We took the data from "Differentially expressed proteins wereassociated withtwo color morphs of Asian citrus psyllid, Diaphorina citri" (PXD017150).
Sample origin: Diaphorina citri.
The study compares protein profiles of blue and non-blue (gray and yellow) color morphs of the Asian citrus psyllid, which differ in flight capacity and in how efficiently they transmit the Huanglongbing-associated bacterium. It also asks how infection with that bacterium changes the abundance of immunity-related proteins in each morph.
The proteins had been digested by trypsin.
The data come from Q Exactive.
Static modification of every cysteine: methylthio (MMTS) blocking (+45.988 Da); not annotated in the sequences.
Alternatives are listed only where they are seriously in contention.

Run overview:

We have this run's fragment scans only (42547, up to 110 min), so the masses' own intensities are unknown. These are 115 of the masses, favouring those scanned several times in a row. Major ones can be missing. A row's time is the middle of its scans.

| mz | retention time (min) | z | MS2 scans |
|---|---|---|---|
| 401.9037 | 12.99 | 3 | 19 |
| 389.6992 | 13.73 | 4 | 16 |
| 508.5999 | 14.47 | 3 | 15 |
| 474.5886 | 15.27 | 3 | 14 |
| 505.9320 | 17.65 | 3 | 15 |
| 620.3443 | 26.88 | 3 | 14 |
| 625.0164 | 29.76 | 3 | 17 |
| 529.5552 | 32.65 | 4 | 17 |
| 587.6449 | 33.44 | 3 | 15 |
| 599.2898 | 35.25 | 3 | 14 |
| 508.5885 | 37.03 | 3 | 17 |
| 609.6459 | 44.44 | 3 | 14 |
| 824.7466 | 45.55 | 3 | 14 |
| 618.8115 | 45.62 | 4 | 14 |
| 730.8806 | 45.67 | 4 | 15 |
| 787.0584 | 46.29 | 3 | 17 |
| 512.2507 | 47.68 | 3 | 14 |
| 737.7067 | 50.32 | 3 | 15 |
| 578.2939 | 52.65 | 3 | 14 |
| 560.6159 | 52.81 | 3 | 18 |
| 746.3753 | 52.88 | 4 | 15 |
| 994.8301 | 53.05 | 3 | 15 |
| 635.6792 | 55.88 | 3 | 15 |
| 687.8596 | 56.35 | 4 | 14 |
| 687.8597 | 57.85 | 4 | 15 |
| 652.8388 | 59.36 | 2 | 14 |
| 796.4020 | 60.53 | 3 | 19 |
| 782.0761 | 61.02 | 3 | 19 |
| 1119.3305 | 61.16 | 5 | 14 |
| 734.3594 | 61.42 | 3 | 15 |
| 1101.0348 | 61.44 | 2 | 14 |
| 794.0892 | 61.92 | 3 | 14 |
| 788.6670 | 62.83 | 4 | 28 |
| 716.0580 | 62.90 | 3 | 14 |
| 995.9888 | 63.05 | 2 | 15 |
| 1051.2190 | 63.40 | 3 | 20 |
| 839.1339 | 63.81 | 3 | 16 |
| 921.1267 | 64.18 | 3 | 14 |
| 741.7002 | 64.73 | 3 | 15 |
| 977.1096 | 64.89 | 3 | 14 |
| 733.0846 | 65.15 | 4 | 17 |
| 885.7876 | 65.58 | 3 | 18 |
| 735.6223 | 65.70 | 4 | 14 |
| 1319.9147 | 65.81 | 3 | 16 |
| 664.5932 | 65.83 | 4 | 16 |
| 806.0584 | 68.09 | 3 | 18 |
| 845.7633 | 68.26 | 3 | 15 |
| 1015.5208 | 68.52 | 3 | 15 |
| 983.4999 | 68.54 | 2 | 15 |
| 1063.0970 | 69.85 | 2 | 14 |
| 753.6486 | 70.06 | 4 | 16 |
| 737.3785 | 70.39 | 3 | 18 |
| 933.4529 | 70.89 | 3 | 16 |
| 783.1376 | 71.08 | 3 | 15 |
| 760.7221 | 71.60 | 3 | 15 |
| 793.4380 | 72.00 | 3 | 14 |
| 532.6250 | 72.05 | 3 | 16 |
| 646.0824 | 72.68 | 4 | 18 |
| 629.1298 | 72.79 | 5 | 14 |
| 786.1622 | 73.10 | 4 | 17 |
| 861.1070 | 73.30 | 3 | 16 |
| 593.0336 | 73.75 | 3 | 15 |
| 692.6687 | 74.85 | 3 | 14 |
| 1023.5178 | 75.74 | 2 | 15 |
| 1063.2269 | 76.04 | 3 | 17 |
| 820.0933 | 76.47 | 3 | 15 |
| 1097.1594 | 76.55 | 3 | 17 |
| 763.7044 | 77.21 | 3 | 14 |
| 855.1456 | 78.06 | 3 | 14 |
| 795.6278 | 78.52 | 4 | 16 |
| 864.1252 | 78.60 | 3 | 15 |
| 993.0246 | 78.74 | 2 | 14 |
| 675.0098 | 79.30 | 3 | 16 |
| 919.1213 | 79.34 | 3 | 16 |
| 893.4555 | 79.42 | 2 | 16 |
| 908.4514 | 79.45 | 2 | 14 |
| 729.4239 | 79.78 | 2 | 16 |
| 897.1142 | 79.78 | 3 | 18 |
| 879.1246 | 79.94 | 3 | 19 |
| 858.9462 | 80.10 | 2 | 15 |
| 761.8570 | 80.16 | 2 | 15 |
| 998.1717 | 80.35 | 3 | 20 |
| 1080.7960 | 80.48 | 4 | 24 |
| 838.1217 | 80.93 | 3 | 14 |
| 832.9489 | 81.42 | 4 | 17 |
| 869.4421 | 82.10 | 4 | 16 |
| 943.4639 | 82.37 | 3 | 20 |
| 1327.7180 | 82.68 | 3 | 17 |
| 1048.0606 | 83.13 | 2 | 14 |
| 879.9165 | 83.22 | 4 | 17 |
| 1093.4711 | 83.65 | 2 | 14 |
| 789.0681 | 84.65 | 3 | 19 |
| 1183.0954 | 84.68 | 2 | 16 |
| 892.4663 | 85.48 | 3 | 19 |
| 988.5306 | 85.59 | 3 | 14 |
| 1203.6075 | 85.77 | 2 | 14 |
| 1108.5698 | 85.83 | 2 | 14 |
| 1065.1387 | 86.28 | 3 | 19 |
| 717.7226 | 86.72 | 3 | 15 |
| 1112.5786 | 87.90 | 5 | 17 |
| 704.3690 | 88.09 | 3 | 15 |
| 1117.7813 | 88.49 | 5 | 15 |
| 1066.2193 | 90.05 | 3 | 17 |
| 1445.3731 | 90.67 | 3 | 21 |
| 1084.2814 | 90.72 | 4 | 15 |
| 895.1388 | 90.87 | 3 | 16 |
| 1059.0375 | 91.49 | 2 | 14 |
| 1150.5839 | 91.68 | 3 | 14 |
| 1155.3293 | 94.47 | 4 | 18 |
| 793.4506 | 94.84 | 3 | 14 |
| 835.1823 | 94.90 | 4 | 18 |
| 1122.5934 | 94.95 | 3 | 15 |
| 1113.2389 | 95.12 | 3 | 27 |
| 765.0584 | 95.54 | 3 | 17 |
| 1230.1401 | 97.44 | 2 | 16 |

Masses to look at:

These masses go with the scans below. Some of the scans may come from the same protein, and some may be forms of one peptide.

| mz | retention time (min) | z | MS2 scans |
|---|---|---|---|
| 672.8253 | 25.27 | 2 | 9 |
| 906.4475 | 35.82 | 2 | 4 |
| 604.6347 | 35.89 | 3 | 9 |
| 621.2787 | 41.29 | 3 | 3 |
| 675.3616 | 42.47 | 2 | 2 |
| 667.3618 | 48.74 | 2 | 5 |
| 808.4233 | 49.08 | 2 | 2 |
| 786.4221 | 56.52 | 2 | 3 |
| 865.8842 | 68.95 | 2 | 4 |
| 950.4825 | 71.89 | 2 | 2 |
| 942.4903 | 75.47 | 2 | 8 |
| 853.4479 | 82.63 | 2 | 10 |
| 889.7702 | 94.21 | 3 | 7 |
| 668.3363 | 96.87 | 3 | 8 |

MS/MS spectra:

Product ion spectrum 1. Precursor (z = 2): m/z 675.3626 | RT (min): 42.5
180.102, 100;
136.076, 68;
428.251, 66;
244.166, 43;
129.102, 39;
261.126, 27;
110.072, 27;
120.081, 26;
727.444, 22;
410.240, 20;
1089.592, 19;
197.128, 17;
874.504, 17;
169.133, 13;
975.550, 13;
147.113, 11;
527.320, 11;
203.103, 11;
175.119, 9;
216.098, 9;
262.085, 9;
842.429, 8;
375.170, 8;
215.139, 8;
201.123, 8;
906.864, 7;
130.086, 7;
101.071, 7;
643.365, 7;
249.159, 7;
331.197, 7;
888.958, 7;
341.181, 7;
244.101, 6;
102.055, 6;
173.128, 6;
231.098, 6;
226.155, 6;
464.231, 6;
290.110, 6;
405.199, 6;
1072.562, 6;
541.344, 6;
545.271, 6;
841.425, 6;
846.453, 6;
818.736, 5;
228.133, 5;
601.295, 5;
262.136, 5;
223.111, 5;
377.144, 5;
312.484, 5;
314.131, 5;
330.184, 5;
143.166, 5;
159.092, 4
Matched peaks:
120.081  imm F
129.102  y1-H2O
130.086  y1-NH3
147.113  y1
197.128  b2-CH4SO
226.155  y2-H2O
244.166  y2
261.126  b2
331.197  y3
375.170  b3
410.240  y4-H2O
428.251  y4
527.320  y5
643.365  precursor-CH4SO++
874.504  y8
975.550  y9
1072.562  y10-NH3
1089.592  y10
Interpretation: IM(ox)NTFSIVPSPK (high, 99%)
From: a variant or close relative of Tubulin beta chain (LOC103517423, A0A1S3DFH4)

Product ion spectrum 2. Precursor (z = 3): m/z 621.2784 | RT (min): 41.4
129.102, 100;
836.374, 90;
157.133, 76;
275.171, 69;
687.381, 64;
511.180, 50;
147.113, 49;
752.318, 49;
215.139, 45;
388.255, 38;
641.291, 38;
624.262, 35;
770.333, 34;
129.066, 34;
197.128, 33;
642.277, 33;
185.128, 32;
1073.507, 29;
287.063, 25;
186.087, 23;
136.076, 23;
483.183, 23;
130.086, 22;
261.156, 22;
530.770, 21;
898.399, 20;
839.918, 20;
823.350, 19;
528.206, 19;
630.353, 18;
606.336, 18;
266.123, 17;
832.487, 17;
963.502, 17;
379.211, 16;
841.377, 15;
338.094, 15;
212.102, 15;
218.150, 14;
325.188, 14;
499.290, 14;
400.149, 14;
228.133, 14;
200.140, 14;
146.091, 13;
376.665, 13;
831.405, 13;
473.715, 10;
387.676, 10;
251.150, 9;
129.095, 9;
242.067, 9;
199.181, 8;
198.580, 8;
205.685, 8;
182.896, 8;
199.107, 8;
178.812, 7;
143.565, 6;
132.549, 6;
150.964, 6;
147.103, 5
Matched peaks:
129.066  internal-AG
129.102  y1-H2O
130.086  y1-NH3
147.113  y1
186.087  internal-GQ
200.140  y2-H2O
215.139  a2
218.150  y2
251.150  internal-HL
275.171  y3
287.063  internal-CH
376.665  b6-H2O++
379.211  internal-HLQ
388.255  y4
400.149  internal-ICH
499.290  y5-NH3
511.180  b4-H2O
528.206  internal-CHLQ
624.262  b5-H2O
630.353  y6
642.277  b5
687.381  y7
752.318  b6-H2O
770.333  b6
823.350  b7-H2O
836.374  y8
841.377  b7
898.399  b8
Interpretation: EICHLQAGQCGNQIGAK (high, 99%)
From: a variant or close relative of Tubulin beta chain (LOC103517423, A0A1S3DFH4)

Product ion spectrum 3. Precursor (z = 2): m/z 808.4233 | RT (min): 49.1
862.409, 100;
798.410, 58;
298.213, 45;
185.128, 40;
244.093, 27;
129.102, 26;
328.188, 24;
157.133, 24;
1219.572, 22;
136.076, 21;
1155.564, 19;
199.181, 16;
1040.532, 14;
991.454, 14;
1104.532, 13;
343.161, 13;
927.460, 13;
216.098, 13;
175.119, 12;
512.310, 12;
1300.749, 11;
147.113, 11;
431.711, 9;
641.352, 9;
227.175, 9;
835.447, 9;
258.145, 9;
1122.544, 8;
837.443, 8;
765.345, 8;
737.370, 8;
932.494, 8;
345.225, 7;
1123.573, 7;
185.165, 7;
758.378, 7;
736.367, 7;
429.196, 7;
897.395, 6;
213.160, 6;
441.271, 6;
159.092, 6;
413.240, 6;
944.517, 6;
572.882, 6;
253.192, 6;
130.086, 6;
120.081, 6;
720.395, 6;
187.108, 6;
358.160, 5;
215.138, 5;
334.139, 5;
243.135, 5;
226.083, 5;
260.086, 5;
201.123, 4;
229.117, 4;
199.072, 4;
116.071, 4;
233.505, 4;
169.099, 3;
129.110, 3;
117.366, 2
Matched peaks: none
Interpretation: unidentified

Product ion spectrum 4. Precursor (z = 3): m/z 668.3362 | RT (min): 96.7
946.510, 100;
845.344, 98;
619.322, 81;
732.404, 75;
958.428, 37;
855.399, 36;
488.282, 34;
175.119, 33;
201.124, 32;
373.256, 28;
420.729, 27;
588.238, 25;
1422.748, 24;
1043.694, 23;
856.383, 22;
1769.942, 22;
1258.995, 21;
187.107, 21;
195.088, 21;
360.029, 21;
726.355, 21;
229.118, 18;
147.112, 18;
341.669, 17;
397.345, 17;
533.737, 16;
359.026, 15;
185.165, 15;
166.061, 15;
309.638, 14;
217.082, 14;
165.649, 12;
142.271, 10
Matched peaks:
175.119  y1
195.088  b2
373.256  y3
488.282  y4
588.238  b5
619.322  y5
732.404  y6
845.344  b8
946.510  y8
958.428  b9
Interpretation: GHYTEGAELVDVIMDVVR (high, 99%)
From: a variant or close relative of Tubulin beta chain (LOC103517423, A0A1S3DFH4)

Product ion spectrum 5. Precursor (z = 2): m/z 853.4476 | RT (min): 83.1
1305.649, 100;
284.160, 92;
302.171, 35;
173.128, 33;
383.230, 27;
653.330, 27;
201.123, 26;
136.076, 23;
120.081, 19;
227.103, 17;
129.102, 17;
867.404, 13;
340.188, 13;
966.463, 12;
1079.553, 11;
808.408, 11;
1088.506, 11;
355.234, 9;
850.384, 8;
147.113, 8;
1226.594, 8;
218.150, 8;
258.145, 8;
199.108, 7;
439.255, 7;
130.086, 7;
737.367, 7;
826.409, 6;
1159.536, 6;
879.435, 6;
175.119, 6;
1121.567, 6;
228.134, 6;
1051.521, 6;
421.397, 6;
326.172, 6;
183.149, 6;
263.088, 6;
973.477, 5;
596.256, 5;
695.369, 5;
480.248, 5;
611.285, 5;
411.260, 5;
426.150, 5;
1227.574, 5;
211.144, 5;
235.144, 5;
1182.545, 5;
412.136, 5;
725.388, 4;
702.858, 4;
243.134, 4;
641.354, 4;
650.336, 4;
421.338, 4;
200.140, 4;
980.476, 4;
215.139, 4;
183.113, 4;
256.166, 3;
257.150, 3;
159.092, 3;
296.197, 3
Matched peaks:
120.081  imm F
129.102  y1-H2O
130.086  y1-NH3
147.113  y1
173.128  a2
183.113  b2-H2O
199.108  internal-PE-CO
200.140  y2-H2O
201.123  b2
215.139  internal-LT
218.150  y2
227.103  internal-PE
228.134  internal-VQ
243.134  internal-EL
284.160  b3-H2O
302.171  b3
326.172  internal-VPE
340.188  internal-PEL
383.230  b4-H2O
411.260  internal-LTVP
439.255  internal-VPEL
480.248  y4
611.285  y5
653.330  y11++
695.369  internal-PELVQQ
702.858  y12++
867.404  y7
966.463  y8
1079.553  y9
1305.649  y11
Interpretation: SLTVPELVQQMFDAK (high, 99%)
From: a variant or close relative of Tubulin beta chain (LOC103517423, A0A1S3DFH4)

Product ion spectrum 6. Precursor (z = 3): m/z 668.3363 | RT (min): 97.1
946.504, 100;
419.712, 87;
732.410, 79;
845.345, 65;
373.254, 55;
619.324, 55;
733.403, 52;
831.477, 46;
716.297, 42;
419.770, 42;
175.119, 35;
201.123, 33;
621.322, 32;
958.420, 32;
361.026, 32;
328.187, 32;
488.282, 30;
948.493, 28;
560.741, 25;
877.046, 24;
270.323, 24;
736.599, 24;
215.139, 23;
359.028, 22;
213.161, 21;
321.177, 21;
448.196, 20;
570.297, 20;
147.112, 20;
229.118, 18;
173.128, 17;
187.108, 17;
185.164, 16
Same precursor as scan 4 and at about the same time. The peaks in common include scan 4's b8, b9, y1, y3, y4, y5, y6 and y8.
Matched peaks:
175.119  y1
185.164  internal-LV-CO
213.161  internal-LV
328.187  internal-LVD
373.254  y3
488.282  y4
619.324  y5
716.297  b7
732.410  y6
831.477  y7
845.345  b8
946.504  y8
958.420  b9
Interpretation: GHYTEGAELVDVIMDVVR (high, 99%)
From: a variant or close relative of Tubulin beta chain (LOC103517423, A0A1S3DFH4)

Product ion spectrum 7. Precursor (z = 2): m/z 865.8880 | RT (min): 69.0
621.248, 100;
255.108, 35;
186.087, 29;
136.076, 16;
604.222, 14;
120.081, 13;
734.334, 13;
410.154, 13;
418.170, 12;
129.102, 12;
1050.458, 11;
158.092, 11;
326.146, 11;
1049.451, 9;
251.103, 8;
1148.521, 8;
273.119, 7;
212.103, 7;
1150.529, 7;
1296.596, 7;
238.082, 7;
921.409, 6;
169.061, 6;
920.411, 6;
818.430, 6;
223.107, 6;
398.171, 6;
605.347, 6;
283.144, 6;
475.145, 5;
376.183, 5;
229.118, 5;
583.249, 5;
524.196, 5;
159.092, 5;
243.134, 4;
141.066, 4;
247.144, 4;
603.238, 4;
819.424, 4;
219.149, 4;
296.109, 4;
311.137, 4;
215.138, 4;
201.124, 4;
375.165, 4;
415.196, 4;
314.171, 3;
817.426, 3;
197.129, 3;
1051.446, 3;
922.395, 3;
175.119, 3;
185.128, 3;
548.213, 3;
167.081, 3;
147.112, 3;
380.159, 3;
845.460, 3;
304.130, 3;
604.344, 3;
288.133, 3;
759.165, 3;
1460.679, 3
Matched peaks:
120.081  imm F
129.102  y1-H2O
136.076  imm Y
147.112  y1
158.092  a2
159.092  imm W
169.061  b2-NH3
186.087  b2
201.124  internal-VE-CO
212.103  internal-PN
219.149  internal-FV-CO
223.107  internal-SY-CO
229.118  internal-VE
247.144  internal-FV
251.103  internal-SY
255.108  b3-H2O
273.119  b3
283.144  internal-YF-CO
296.109  y2
311.137  internal-YF
326.146  internal-PNN
376.183  internal-FVE
380.159  internal-SYF-H2O
398.171  internal-SYF
410.154  y3
415.196  internal-VEW
418.170  b4-H2O
475.145  internal-PNNC
524.196  y4
583.249  b5
604.222  y5-NH3
621.248  y5
734.334  y6
920.411  y7
921.409  y7 isotope
1049.451  y8
1050.458  y8 isotope
1148.521  y9
Interpretation: NASYFVEWIPNNCK (high, 99%)
From: a variant or close relative of Tubulin beta chain (LOC103517423, A0A1S3DFH4)

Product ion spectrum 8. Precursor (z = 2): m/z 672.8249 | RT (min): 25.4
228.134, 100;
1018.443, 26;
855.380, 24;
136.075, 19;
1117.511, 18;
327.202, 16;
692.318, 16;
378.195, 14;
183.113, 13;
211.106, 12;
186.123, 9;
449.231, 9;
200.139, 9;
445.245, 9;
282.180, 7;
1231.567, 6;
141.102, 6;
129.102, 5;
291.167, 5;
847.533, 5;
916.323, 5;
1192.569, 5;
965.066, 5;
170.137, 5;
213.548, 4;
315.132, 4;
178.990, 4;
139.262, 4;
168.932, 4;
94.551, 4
Matched peaks:
129.102  y1-H2O
136.075  imm Y
200.139  a2
211.106  b2-NH3
228.134  b2
291.167  y3
327.202  b3
378.195  y4
449.231  y5
692.318  y7
855.380  y8
1018.443  y9
1117.511  y10
1231.567  y11
Interpretation: INVYYNEASGSK (high, 99%)
From: Tubulin beta chain (LOC103517423, A0A1S3DFH4)

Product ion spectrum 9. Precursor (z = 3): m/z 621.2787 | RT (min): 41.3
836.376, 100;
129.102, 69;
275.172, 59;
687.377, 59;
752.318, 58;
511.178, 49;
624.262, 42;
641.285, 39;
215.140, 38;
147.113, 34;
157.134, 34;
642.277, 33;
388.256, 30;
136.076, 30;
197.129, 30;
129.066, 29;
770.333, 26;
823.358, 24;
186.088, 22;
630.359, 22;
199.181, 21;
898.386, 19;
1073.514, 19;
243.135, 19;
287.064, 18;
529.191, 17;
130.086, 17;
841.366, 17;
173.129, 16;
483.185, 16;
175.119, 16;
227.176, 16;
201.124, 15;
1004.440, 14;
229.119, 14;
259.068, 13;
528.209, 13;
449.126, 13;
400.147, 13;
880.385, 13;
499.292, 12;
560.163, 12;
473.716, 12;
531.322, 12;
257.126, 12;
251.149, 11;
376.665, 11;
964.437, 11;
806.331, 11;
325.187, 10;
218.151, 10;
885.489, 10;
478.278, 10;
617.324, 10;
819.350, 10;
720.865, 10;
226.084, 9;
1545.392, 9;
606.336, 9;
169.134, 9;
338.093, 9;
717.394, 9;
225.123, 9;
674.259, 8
The same precursor as scan 2 and at about the same time. Shared peaks include scan 2's b8, y1, y2, y3, y4, y6, y7 and y8.
Matched peaks:
129.066  internal-AG
129.102  y1-H2O
130.086  y1-NH3
147.113  y1
186.088  internal-GQ
201.124  y2-NH3
215.140  a2
218.151  y2
225.123  b2-H2O
243.135  b2
251.149  internal-HL
257.126  internal-QAG
259.068  internal-CH-CO
275.172  y3
287.064  internal-CH
376.665  b6-H2O++
388.256  y4
400.147  internal-ICH
449.126  internal-QCGN
499.292  y5-NH3
511.178  b4-H2O
528.209  internal-CHLQ
529.191  b4
624.262  b5-H2O
630.359  y6
642.277  b5
687.377  y7
752.318  b6-H2O
770.333  b6
819.350  y8-NH3
823.358  b7-H2O
836.376  y8
841.366  b7
880.385  b8-H2O
898.386  b8
964.437  y9
1004.440  y10-NH3
Interpretation: EICHLQAGQCGNQIGAK (high, 99%)
From: a variant or close relative of Tubulin beta chain (LOC103517423, A0A1S3DFH4)

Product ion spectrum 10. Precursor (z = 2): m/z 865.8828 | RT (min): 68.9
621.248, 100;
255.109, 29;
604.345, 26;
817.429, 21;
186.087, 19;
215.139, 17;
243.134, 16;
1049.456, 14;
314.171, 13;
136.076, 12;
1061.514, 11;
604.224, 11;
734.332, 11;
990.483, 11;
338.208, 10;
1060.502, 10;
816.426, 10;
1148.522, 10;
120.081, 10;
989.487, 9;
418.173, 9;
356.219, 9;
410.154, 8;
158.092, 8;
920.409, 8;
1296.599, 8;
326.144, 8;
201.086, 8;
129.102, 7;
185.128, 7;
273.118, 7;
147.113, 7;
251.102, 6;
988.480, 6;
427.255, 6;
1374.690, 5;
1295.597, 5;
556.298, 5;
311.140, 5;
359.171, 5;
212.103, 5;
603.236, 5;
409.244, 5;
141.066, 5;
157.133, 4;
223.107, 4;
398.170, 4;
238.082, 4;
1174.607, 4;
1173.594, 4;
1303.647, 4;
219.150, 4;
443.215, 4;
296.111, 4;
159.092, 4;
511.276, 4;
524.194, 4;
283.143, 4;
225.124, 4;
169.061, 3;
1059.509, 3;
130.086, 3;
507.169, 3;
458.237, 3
The same precursor as scan 7 and at about the same time. Recurring here: scan 7's y2, y3, y4, y5, y6, y7, y8 and y9.
Matched peaks:
120.081  imm F
129.102  y1-H2O
130.086  y1-NH3
136.076  imm Y
147.113  y1
158.092  a2
159.092  imm W
169.061  b2-NH3
186.087  b2
212.103  internal-PN
223.107  internal-SY-CO
251.102  internal-SY
255.109  b3-H2O
273.118  b3
283.143  internal-YF-CO
296.111  y2
311.140  internal-YF
326.144  internal-PNN
398.170  internal-SYF
410.154  y3
418.173  b4-H2O
507.169  y4-NH3
524.194  y4
604.224  y5-NH3
621.248  y5
734.332  y6
920.409  y7
1049.456  y8
1148.522  y9
1295.597  y10
1296.599  y10 isotope
Interpretation: NASYFVEWIPNNCK (fairly high, 90%)
From: a variant or close relative of Tubulin beta chain (LOC103517423, A0A1S3DFH4)
Probable co-eluting peptide: ELLAELAGDPDPFNVK [z=2] - b2 243.134, b3 356.219, b4 427.255, b5 556.298, y5 604.345, y7 816.426, y9 988.480, y10 1059.509

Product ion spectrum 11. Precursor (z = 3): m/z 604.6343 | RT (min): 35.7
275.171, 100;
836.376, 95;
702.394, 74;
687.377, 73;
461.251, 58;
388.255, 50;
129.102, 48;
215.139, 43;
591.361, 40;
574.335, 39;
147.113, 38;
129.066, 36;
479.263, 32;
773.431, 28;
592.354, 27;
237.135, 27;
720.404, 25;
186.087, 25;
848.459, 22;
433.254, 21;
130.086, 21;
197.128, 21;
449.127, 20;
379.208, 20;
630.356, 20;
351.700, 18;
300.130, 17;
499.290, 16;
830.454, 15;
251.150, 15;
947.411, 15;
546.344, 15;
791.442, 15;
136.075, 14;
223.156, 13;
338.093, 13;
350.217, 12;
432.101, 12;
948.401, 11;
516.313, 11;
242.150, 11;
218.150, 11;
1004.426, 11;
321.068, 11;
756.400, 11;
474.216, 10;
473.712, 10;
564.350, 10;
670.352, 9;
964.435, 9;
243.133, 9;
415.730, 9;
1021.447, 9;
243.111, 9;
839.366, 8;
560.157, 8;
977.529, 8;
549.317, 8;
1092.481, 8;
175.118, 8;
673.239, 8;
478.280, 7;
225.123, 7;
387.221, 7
Matched peaks:
129.066  internal-AG
129.102  y1-H2O
130.086  y1-NH3
147.113  y1
186.087  internal-GQ
215.139  a2
218.150  y2
223.156  internal-HI-CO
225.123  b2-H2O
237.135  internal-VH
242.150  internal-IQ
243.111  internal-NQ
243.133  b2
251.150  internal-HI
275.171  y3
300.130  internal-GNQ
321.068  internal-CGN
350.217  internal-IVH
351.700  b6-H2O++
379.208  internal-HIQ
387.221  b7-H2O++
388.255  y4
415.730  b8-H2O++
449.127  internal-QCGN
461.251  b4-H2O
478.280  internal-VHIQ
479.263  b4
499.290  y5-NH3
516.313  y5
574.335  b5-H2O
630.356  y6
670.352  y7-NH3
687.377  y7
702.394  b6-H2O
720.404  b6
773.431  b7-H2O
791.442  b7
830.454  b8-H2O
836.376  y8
848.459  b8
947.411  y9-NH3
964.435  y9
1004.426  y10-NH3
1021.447  y10
1092.481  y11
Interpretation: EIVHIQAGQCGNQIGAK (high, 99%)
From: Tubulin beta chain (LOC103517423, A0A1S3DFH4)

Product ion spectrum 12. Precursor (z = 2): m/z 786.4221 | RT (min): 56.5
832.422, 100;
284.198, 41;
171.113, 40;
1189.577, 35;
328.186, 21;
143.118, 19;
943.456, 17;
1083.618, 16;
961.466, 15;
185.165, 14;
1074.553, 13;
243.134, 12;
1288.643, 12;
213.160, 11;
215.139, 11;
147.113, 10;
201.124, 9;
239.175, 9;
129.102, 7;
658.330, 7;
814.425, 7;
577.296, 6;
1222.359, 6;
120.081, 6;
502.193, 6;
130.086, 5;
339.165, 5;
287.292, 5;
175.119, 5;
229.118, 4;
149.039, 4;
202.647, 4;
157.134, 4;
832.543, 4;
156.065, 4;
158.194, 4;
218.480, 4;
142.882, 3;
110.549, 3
Matched peaks:
129.102  y1-H2O
130.086  y1-NH3
143.118  a2
147.113  y1
171.113  b2
185.165  internal-VL-CO
201.124  internal-DL-CO
213.160  internal-VL
215.139  internal-LE-CO
229.118  internal-DL
243.134  internal-LE
284.198  b3
328.186  internal-LVD
502.193  internal-PGTMD
577.296  y5
832.422  y8
943.456  y9-H2O
961.466  y9
1074.553  y10
1189.577  y11
1288.643  y12
Interpretation: AVLVDLEPGTMDAIK (high, 99%)
From: a variant or close relative of Tubulin beta chain (LOC103517423, A0A1S3DFH4)

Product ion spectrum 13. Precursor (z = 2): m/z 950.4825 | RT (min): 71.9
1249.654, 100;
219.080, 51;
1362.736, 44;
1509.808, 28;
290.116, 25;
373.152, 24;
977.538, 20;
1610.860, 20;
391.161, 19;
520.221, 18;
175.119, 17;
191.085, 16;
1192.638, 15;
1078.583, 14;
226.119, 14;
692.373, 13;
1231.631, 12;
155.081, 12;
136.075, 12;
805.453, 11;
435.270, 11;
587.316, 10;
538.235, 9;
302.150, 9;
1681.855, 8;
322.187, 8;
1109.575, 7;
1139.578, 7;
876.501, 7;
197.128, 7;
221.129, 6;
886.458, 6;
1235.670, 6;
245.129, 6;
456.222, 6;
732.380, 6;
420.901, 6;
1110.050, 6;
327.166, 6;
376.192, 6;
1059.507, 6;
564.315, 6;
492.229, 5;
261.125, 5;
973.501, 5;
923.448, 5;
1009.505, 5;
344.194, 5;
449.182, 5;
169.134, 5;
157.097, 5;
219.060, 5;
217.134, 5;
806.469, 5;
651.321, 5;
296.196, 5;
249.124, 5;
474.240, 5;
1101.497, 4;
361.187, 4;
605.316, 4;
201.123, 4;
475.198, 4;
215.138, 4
Matched peaks:
155.081  b2-CH4SO
175.119  y1
191.085  a2
219.080  b2
221.129  internal-TF-CO
226.119  b3-CH4SO
249.124  internal-TF
290.116  b3
322.187  y2
327.166  b4-CH4SO
373.152  b4-H2O
391.161  b4
435.270  y3
520.221  b5-H2O
538.235  b5
564.315  y4
587.316  b6-CH4SO
651.321  b6
692.373  y5
805.453  y6
876.501  y7
977.538  y8
1078.583  y9
1192.638  y10
1231.631  y11-H2O
1249.654  y11
1362.736  y12
1509.808  y13
1610.860  y14
Interpretation: M(ox)AATFIGNTTAIQELFR (high, 99%)
From: a variant or close relative of Tubulin beta chain (LOC103517423, A0A1S3DFH4)

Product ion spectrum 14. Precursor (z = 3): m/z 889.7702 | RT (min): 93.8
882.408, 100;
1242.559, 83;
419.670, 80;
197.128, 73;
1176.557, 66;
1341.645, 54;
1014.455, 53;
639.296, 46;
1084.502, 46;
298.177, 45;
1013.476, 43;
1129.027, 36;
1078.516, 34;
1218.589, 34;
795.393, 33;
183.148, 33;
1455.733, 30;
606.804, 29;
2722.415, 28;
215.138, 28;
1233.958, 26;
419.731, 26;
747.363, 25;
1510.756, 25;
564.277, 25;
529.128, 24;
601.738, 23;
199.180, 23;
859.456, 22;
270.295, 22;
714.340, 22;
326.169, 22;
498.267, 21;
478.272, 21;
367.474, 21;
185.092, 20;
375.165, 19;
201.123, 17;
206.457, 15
Matched peaks:
197.128  b2-H2O
201.123  internal-VT
215.138  b2
298.177  b3-H2O
639.296  y5
795.393  y7
882.408  y8
1013.476  y9
1084.502  y10
1176.557  y22++
1218.589  y23-NH3++
1242.559  y12
1341.645  y13
Interpretation: LTTPTYGDLNHLVSAAMSGVTTCLR (fairly high, 90%)
From: a variant or close relative of Tubulin beta chain (LOC103517423, A0A1S3DFH4)

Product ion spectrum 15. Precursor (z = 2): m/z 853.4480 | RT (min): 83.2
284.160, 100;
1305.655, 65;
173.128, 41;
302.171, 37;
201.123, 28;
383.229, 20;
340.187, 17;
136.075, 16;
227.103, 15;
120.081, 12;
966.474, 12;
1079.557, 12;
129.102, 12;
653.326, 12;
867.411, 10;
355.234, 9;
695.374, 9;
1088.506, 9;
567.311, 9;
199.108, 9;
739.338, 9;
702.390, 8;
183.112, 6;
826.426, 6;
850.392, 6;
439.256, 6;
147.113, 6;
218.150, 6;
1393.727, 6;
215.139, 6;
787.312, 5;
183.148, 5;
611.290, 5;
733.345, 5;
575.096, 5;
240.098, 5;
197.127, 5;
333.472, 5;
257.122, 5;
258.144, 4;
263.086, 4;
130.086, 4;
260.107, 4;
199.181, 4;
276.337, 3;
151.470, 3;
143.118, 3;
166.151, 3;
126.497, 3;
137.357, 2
The same precursor as scan 5 and at about the same time. The peaks in common include that scan's y1, y2, y5, y7, y8, y9, y11 and y11++.
Matched peaks:
120.081  imm F
129.102  y1-H2O
130.086  y1-NH3
147.113  y1
173.128  a2
183.112  b2-H2O
197.127  internal-VP
199.108  internal-PE-CO
201.123  b2
215.139  internal-LT
218.150  y2
227.103  internal-PE
260.107  internal-QM
284.160  b3-H2O
302.171  b3
340.187  internal-PEL
383.229  b4-H2O
439.256  internal-VPEL
567.311  internal-PELVQ
611.290  y5
653.326  y11++
695.374  internal-PELVQQ
739.338  y6
867.411  y7
966.474  y8
1079.557  y9
1305.655  y11
Interpretation: SLTVPELVQQMFDAK (high, 99%)
From: a variant or close relative of Tubulin beta chain (LOC103517423, A0A1S3DFH4)

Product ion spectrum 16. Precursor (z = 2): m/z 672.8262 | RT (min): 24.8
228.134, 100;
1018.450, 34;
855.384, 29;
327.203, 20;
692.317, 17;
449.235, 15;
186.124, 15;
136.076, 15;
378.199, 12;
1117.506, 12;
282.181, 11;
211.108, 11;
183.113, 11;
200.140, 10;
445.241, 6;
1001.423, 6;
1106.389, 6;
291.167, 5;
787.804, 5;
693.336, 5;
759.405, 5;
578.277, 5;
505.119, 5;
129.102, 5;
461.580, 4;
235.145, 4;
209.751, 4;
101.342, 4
The same precursor as scan 8. Recurring here: scan 8's b3, y3, y4, y5, y7, y8, y9 and y10.
Matched peaks:
129.102  y1-H2O
136.076  imm Y
200.140  a2
211.108  b2-NH3
228.134  b2
291.167  y3
327.203  b3
378.199  y4
449.235  y5
578.277  y6
692.317  y7
855.384  y8
1001.423  y9-NH3
1018.450  y9
1117.506  y10
Interpretation: INVYYNEASGSK (high, 99%)
From: Tubulin beta chain (LOC103517423, A0A1S3DFH4)

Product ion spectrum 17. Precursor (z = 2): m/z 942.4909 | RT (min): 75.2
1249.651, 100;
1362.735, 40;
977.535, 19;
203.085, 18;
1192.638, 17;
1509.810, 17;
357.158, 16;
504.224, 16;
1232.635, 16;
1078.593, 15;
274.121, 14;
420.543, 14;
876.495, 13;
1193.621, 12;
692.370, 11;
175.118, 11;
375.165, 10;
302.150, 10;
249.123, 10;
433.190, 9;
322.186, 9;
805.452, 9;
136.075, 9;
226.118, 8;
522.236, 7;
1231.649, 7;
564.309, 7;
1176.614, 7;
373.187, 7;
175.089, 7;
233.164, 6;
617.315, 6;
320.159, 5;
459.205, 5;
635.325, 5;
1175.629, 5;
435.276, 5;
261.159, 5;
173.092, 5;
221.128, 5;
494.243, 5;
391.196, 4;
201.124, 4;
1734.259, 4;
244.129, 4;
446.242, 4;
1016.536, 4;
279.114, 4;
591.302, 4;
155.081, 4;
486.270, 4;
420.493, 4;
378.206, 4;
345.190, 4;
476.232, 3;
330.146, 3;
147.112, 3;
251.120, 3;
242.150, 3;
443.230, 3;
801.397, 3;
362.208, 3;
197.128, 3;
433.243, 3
Against scan 13, this peptide measures about 15.98 Da lighter. Shared peaks include scan 13's y6, y7, y8, y9, y10, y11, y12 and y13. Shifted by that mass: that scan's b6 to 635.325.
Matched peaks:
155.081  internal-AT-H2O
173.092  internal-AT
175.089  a2
175.118  y1
203.085  b2
221.128  internal-TF-CO
226.118  internal-AAT-H2O
233.164  internal-FI-CO
242.150  internal-IQ
244.129  internal-AAT
249.123  internal-TF
261.159  internal-FI
274.121  b3
302.150  internal-ATF-H2O
320.159  internal-ATF
322.186  y2
357.158  b4-H2O
362.208  internal-TFI
375.165  b4
391.196  internal-AATF
433.243  internal-ATFI
435.276  y3
494.243  a5
504.224  b5-H2O
522.236  b5
564.309  y4
617.315  b6-H2O
635.325  b6
692.370  y5
805.452  y6
876.495  y7
977.535  y8
1078.593  y9
1175.629  y10-NH3
1192.638  y10
1231.649  y11-H2O
1232.635  y11-NH3
1249.651  y11
1362.735  y12
1509.810  y13
Interpretation: MAATFIGNTTAIQELFR (high, 99%)
From: a variant or close relative of Tubulin beta chain (LOC103517423, A0A1S3DFH4)

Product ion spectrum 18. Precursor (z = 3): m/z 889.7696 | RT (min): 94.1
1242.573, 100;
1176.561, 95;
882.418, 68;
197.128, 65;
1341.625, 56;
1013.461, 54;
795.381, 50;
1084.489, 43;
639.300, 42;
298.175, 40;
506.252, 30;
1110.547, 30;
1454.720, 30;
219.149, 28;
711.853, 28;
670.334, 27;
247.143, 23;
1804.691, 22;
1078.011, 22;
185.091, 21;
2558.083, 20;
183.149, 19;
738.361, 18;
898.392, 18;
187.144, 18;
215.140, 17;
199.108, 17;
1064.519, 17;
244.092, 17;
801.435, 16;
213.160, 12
The same precursor as scan 14 and at about the same time. Shared peaks include that scan's y5, y7, y8, y9, y10, y12, y13 and y22++.
Matched peaks:
187.144  a2
197.128  b2-H2O
199.108  internal-TP
213.160  internal-LV
215.140  b2
298.175  b3-H2O
639.300  y5
738.361  y6
795.381  y7
882.418  y8
1013.461  y9
1084.489  y10
1176.561  y22++
1242.573  y12
1341.625  y13
1454.720  y14
Interpretation: LTTPTYGDLNHLVSAAMSGVTTCLR (fairly high, 90%)
From: a variant or close relative of Tubulin beta chain (LOC103517423, A0A1S3DFH4)

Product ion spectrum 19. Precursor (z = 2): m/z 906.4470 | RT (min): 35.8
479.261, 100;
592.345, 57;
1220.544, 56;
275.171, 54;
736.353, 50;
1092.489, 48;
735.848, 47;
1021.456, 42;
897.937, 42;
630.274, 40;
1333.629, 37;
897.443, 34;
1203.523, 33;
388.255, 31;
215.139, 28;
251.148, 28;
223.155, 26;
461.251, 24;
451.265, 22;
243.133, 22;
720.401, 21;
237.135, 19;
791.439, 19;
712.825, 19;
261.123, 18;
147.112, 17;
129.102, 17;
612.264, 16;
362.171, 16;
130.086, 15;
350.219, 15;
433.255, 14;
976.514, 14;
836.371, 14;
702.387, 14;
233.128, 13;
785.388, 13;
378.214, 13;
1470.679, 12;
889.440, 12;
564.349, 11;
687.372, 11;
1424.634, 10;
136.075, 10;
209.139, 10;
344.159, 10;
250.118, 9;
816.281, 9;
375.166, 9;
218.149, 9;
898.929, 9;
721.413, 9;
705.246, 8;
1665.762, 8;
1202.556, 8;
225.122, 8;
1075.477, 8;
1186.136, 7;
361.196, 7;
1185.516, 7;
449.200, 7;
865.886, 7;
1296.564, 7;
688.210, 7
Same neutral mass as scan 11, at another charge and at about the same time. The peaks in common include that scan's y1, y2, y3, y4, y7, y8, y10 and y11.
Matched peaks:
129.102  y1-H2O
130.086  y1-NH3
147.112  y1
209.139  internal-VH-CO
215.139  a2
218.149  y2
223.155  internal-HI-CO
225.122  b2-H2O
237.135  internal-VH
243.133  b2
251.148  internal-HI
275.171  y3
350.219  internal-IVH
388.255  y4
451.265  a4
461.251  b4-H2O
479.261  b4
564.349  a5
592.345  b5
687.372  y7
702.387  b6-H2O
712.825  b13++
720.401  b6
735.848  y14++
736.353  y14++ isotope
785.388  y15++
791.439  b7
836.371  y8
897.443  precursor-H2O++
897.937  precursor-NH3++
976.514  b9
1021.456  y10
1075.477  y11-NH3
1092.489  y11
1203.523  y12-NH3
1220.544  y12
1296.564  b12
1333.629  y13
1424.634  b13
1470.679  y14
1665.762  b16
Interpretation: EIVHIQAGQCGNQIGAK (high, 99%)
From: Tubulin beta chain (LOC103517423, A0A1S3DFH4)

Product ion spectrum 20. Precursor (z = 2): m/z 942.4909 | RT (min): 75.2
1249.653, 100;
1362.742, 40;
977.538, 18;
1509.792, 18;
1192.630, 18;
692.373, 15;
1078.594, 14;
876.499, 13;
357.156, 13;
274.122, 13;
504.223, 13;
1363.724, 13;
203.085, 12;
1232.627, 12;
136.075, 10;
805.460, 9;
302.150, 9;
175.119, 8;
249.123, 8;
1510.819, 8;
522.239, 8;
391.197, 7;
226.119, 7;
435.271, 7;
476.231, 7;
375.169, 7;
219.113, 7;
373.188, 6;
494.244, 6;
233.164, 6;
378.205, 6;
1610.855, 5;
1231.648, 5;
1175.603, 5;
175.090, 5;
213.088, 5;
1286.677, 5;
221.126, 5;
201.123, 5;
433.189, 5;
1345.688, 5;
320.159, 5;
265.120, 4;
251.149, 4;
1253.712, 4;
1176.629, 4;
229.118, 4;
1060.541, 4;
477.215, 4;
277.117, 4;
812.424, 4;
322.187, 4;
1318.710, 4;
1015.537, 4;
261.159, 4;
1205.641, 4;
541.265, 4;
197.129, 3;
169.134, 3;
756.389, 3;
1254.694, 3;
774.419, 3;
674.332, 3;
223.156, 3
The same precursor as scan 17 and at about the same time. The peaks in common include that scan's y6, y7, y8, y9, y10, y11, y12 and y13.
Matched peaks:
175.090  a2
175.119  y1
203.085  b2
221.126  internal-TF-CO
233.164  internal-FI-CO
249.123  internal-TF
261.159  internal-FI
274.122  b3
302.150  internal-ATF-H2O
320.159  internal-ATF
322.187  y2
357.156  b4-H2O
375.169  b4
391.197  internal-AATF
435.271  y3
494.244  a5
504.223  b5-H2O
522.239  b5
674.332  b7-H2O
692.373  y5
805.460  y6
876.499  y7
977.538  y8
1078.594  y9
1175.603  y10-NH3
1192.630  y10
1231.648  y11-H2O
1232.627  y11-NH3
1249.653  y11
1362.742  y12
1509.792  y13
1610.855  y14
Interpretation: MAATFIGNTTAIQELFR (high, 99%)
From: a variant or close relative of Tubulin beta chain (LOC103517423, A0A1S3DFH4)

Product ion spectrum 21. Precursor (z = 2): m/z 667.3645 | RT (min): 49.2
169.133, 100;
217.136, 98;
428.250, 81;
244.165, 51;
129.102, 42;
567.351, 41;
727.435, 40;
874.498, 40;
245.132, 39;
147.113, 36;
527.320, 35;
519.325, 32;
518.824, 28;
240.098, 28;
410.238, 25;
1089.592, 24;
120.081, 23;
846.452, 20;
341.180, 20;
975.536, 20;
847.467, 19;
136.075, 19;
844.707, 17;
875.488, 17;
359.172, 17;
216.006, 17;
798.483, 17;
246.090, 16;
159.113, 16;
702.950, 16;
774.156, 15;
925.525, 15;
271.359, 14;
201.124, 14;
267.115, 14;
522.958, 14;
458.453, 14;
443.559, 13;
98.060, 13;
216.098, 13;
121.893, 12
Against scan 1, the neutral mass is about 16.00 Da lighter. The peaks in common include scan 1's y1, y2, y4, y5, y8 and y10. Shifted by that mass: scan 1's b2 to 245.132, b3 to 359.172.
Matched peaks:
120.081  imm F
129.102  y1-H2O
147.113  y1
201.124  internal-SI
216.098  internal-NT
217.136  a2
244.165  y2
245.132  b2
246.090  internal-MN
359.172  b3
410.238  y4-H2O
428.250  y4
527.320  y5
727.435  y7
874.498  y8
1089.592  y10
Interpretation: IMNTFSIVPSPK (high, 99%)
From: a variant or close relative of Tubulin beta chain (LOC103517423, A0A1S3DFH4)

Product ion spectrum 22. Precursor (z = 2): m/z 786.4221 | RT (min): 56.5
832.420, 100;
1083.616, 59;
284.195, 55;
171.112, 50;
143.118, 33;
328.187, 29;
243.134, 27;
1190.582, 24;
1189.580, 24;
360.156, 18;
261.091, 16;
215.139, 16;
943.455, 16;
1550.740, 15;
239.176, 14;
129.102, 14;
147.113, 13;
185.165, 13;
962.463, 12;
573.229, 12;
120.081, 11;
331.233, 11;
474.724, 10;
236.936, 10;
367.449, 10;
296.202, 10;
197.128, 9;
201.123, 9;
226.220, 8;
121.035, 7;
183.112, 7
The same precursor as scan 12 and at about the same time. Shared peaks include that scan's b2, b3, y1, y8 and y11.
Matched peaks:
129.102  y1-H2O
143.118  a2
147.113  y1
171.112  b2
215.139  internal-LE-CO
243.134  internal-LE
284.195  b3
328.187  internal-LVD
331.233  y3
573.229  internal-PGTMDA
832.420  y8
943.455  y9-H2O
1189.580  y11
1190.582  y11 isotope
Interpretation: AVLVDLEPGTMDAIK (fairly high, 90%)
From: a variant or close relative of Tubulin beta chain (LOC103517423, A0A1S3DFH4)

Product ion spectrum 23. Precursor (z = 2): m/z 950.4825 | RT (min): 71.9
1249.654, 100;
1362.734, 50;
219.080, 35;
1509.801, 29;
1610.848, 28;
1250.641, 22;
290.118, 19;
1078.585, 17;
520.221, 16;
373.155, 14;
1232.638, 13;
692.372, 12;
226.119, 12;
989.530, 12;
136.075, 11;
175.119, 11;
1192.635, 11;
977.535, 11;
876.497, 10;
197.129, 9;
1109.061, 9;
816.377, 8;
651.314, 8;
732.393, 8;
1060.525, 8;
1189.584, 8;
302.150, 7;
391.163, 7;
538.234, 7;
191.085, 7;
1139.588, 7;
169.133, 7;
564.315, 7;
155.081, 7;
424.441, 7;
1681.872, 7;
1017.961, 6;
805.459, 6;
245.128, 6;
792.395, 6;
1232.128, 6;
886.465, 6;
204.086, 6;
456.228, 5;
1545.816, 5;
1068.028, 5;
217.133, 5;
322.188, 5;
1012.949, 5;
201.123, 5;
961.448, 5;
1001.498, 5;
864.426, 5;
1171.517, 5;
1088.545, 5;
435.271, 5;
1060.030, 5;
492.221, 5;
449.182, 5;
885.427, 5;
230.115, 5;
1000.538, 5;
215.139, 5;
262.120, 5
The same precursor as scan 13 and at about the same time. Shared peaks include that scan's y7, y8, y9, y10, y11, y12, y13 and y14.
Matched peaks:
155.081  b2-CH4SO
175.119  y1
191.085  a2
219.080  b2
226.119  b3-CH4SO
262.120  a3
290.118  b3
322.188  y2
373.155  b4-H2O
391.163  b4
435.271  y3
520.221  b5-H2O
538.234  b5
564.315  y4
651.314  b6
692.372  y5
805.459  y6
876.497  y7
977.535  y8
1078.585  y9
1192.635  y10
1232.638  y11-NH3
1249.654  y11
1362.734  y12
1509.801  y13
1610.848  y14
1681.872  y15
Interpretation: M(ox)AATFIGNTTAIQELFR (high, 99%)
From: a variant or close relative of Tubulin beta chain (LOC103517423, A0A1S3DFH4)

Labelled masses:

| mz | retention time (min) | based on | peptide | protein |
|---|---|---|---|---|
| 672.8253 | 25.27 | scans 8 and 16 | INVYYNEASGSK | Tubulin beta chain (A0A1S3DFH4) |
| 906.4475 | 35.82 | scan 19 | EIVHIQAGQCGNQIGAK | Tubulin beta chain (A0A1S3DFH4) |
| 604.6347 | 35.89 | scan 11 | EIVHIQAGQCGNQIGAK | Tubulin beta chain (A0A1S3DFH4) |
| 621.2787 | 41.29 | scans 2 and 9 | EICHLQAGQCGNQIGAK | a variant or close relative of Tubulin beta chain (A0A1S3DFH4) |
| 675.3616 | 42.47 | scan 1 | IM(ox)NTFSIVPSPK | a variant or close relative of Tubulin beta chain (A0A1S3DFH4) |
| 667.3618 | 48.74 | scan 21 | IMNTFSIVPSPK | a variant or close relative of Tubulin beta chain (A0A1S3DFH4) |
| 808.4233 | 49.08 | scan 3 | unassigned | - |
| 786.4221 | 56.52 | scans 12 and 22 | AVLVDLEPGTMDAIK | a variant or close relative of Tubulin beta chain (A0A1S3DFH4) |
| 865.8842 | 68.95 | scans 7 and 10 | NASYFVEWIPNNCK | a variant or close relative of Tubulin beta chain (A0A1S3DFH4) |
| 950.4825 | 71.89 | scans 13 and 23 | M(ox)AATFIGNTTAIQELFR | a variant or close relative of Tubulin beta chain (A0A1S3DFH4) |
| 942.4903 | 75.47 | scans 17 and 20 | MAATFIGNTTAIQELFR | a variant or close relative of Tubulin beta chain (A0A1S3DFH4) |
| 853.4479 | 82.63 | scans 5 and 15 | SLTVPELVQQMFDAK | a variant or close relative of Tubulin beta chain (A0A1S3DFH4) |
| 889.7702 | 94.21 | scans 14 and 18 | LTTPTYGDLNHLVSAAMSGVTTCLR | a variant or close relative of Tubulin beta chain (A0A1S3DFH4) |
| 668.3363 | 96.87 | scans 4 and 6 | GHYTEGAELVDVIMDVVR | a variant or close relative of Tubulin beta chain (A0A1S3DFH4) |

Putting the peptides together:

- Scans 1, 2, 4, 5, 6, 7, 8, 9, 10, 11, 12, 13, 14, 15, 16, 17, 18, 19, 20, 21, 22 and 23: 10 peptides of Tubulin beta chain (LOC103517423, A0A1S3DFH4) or of its close relatives.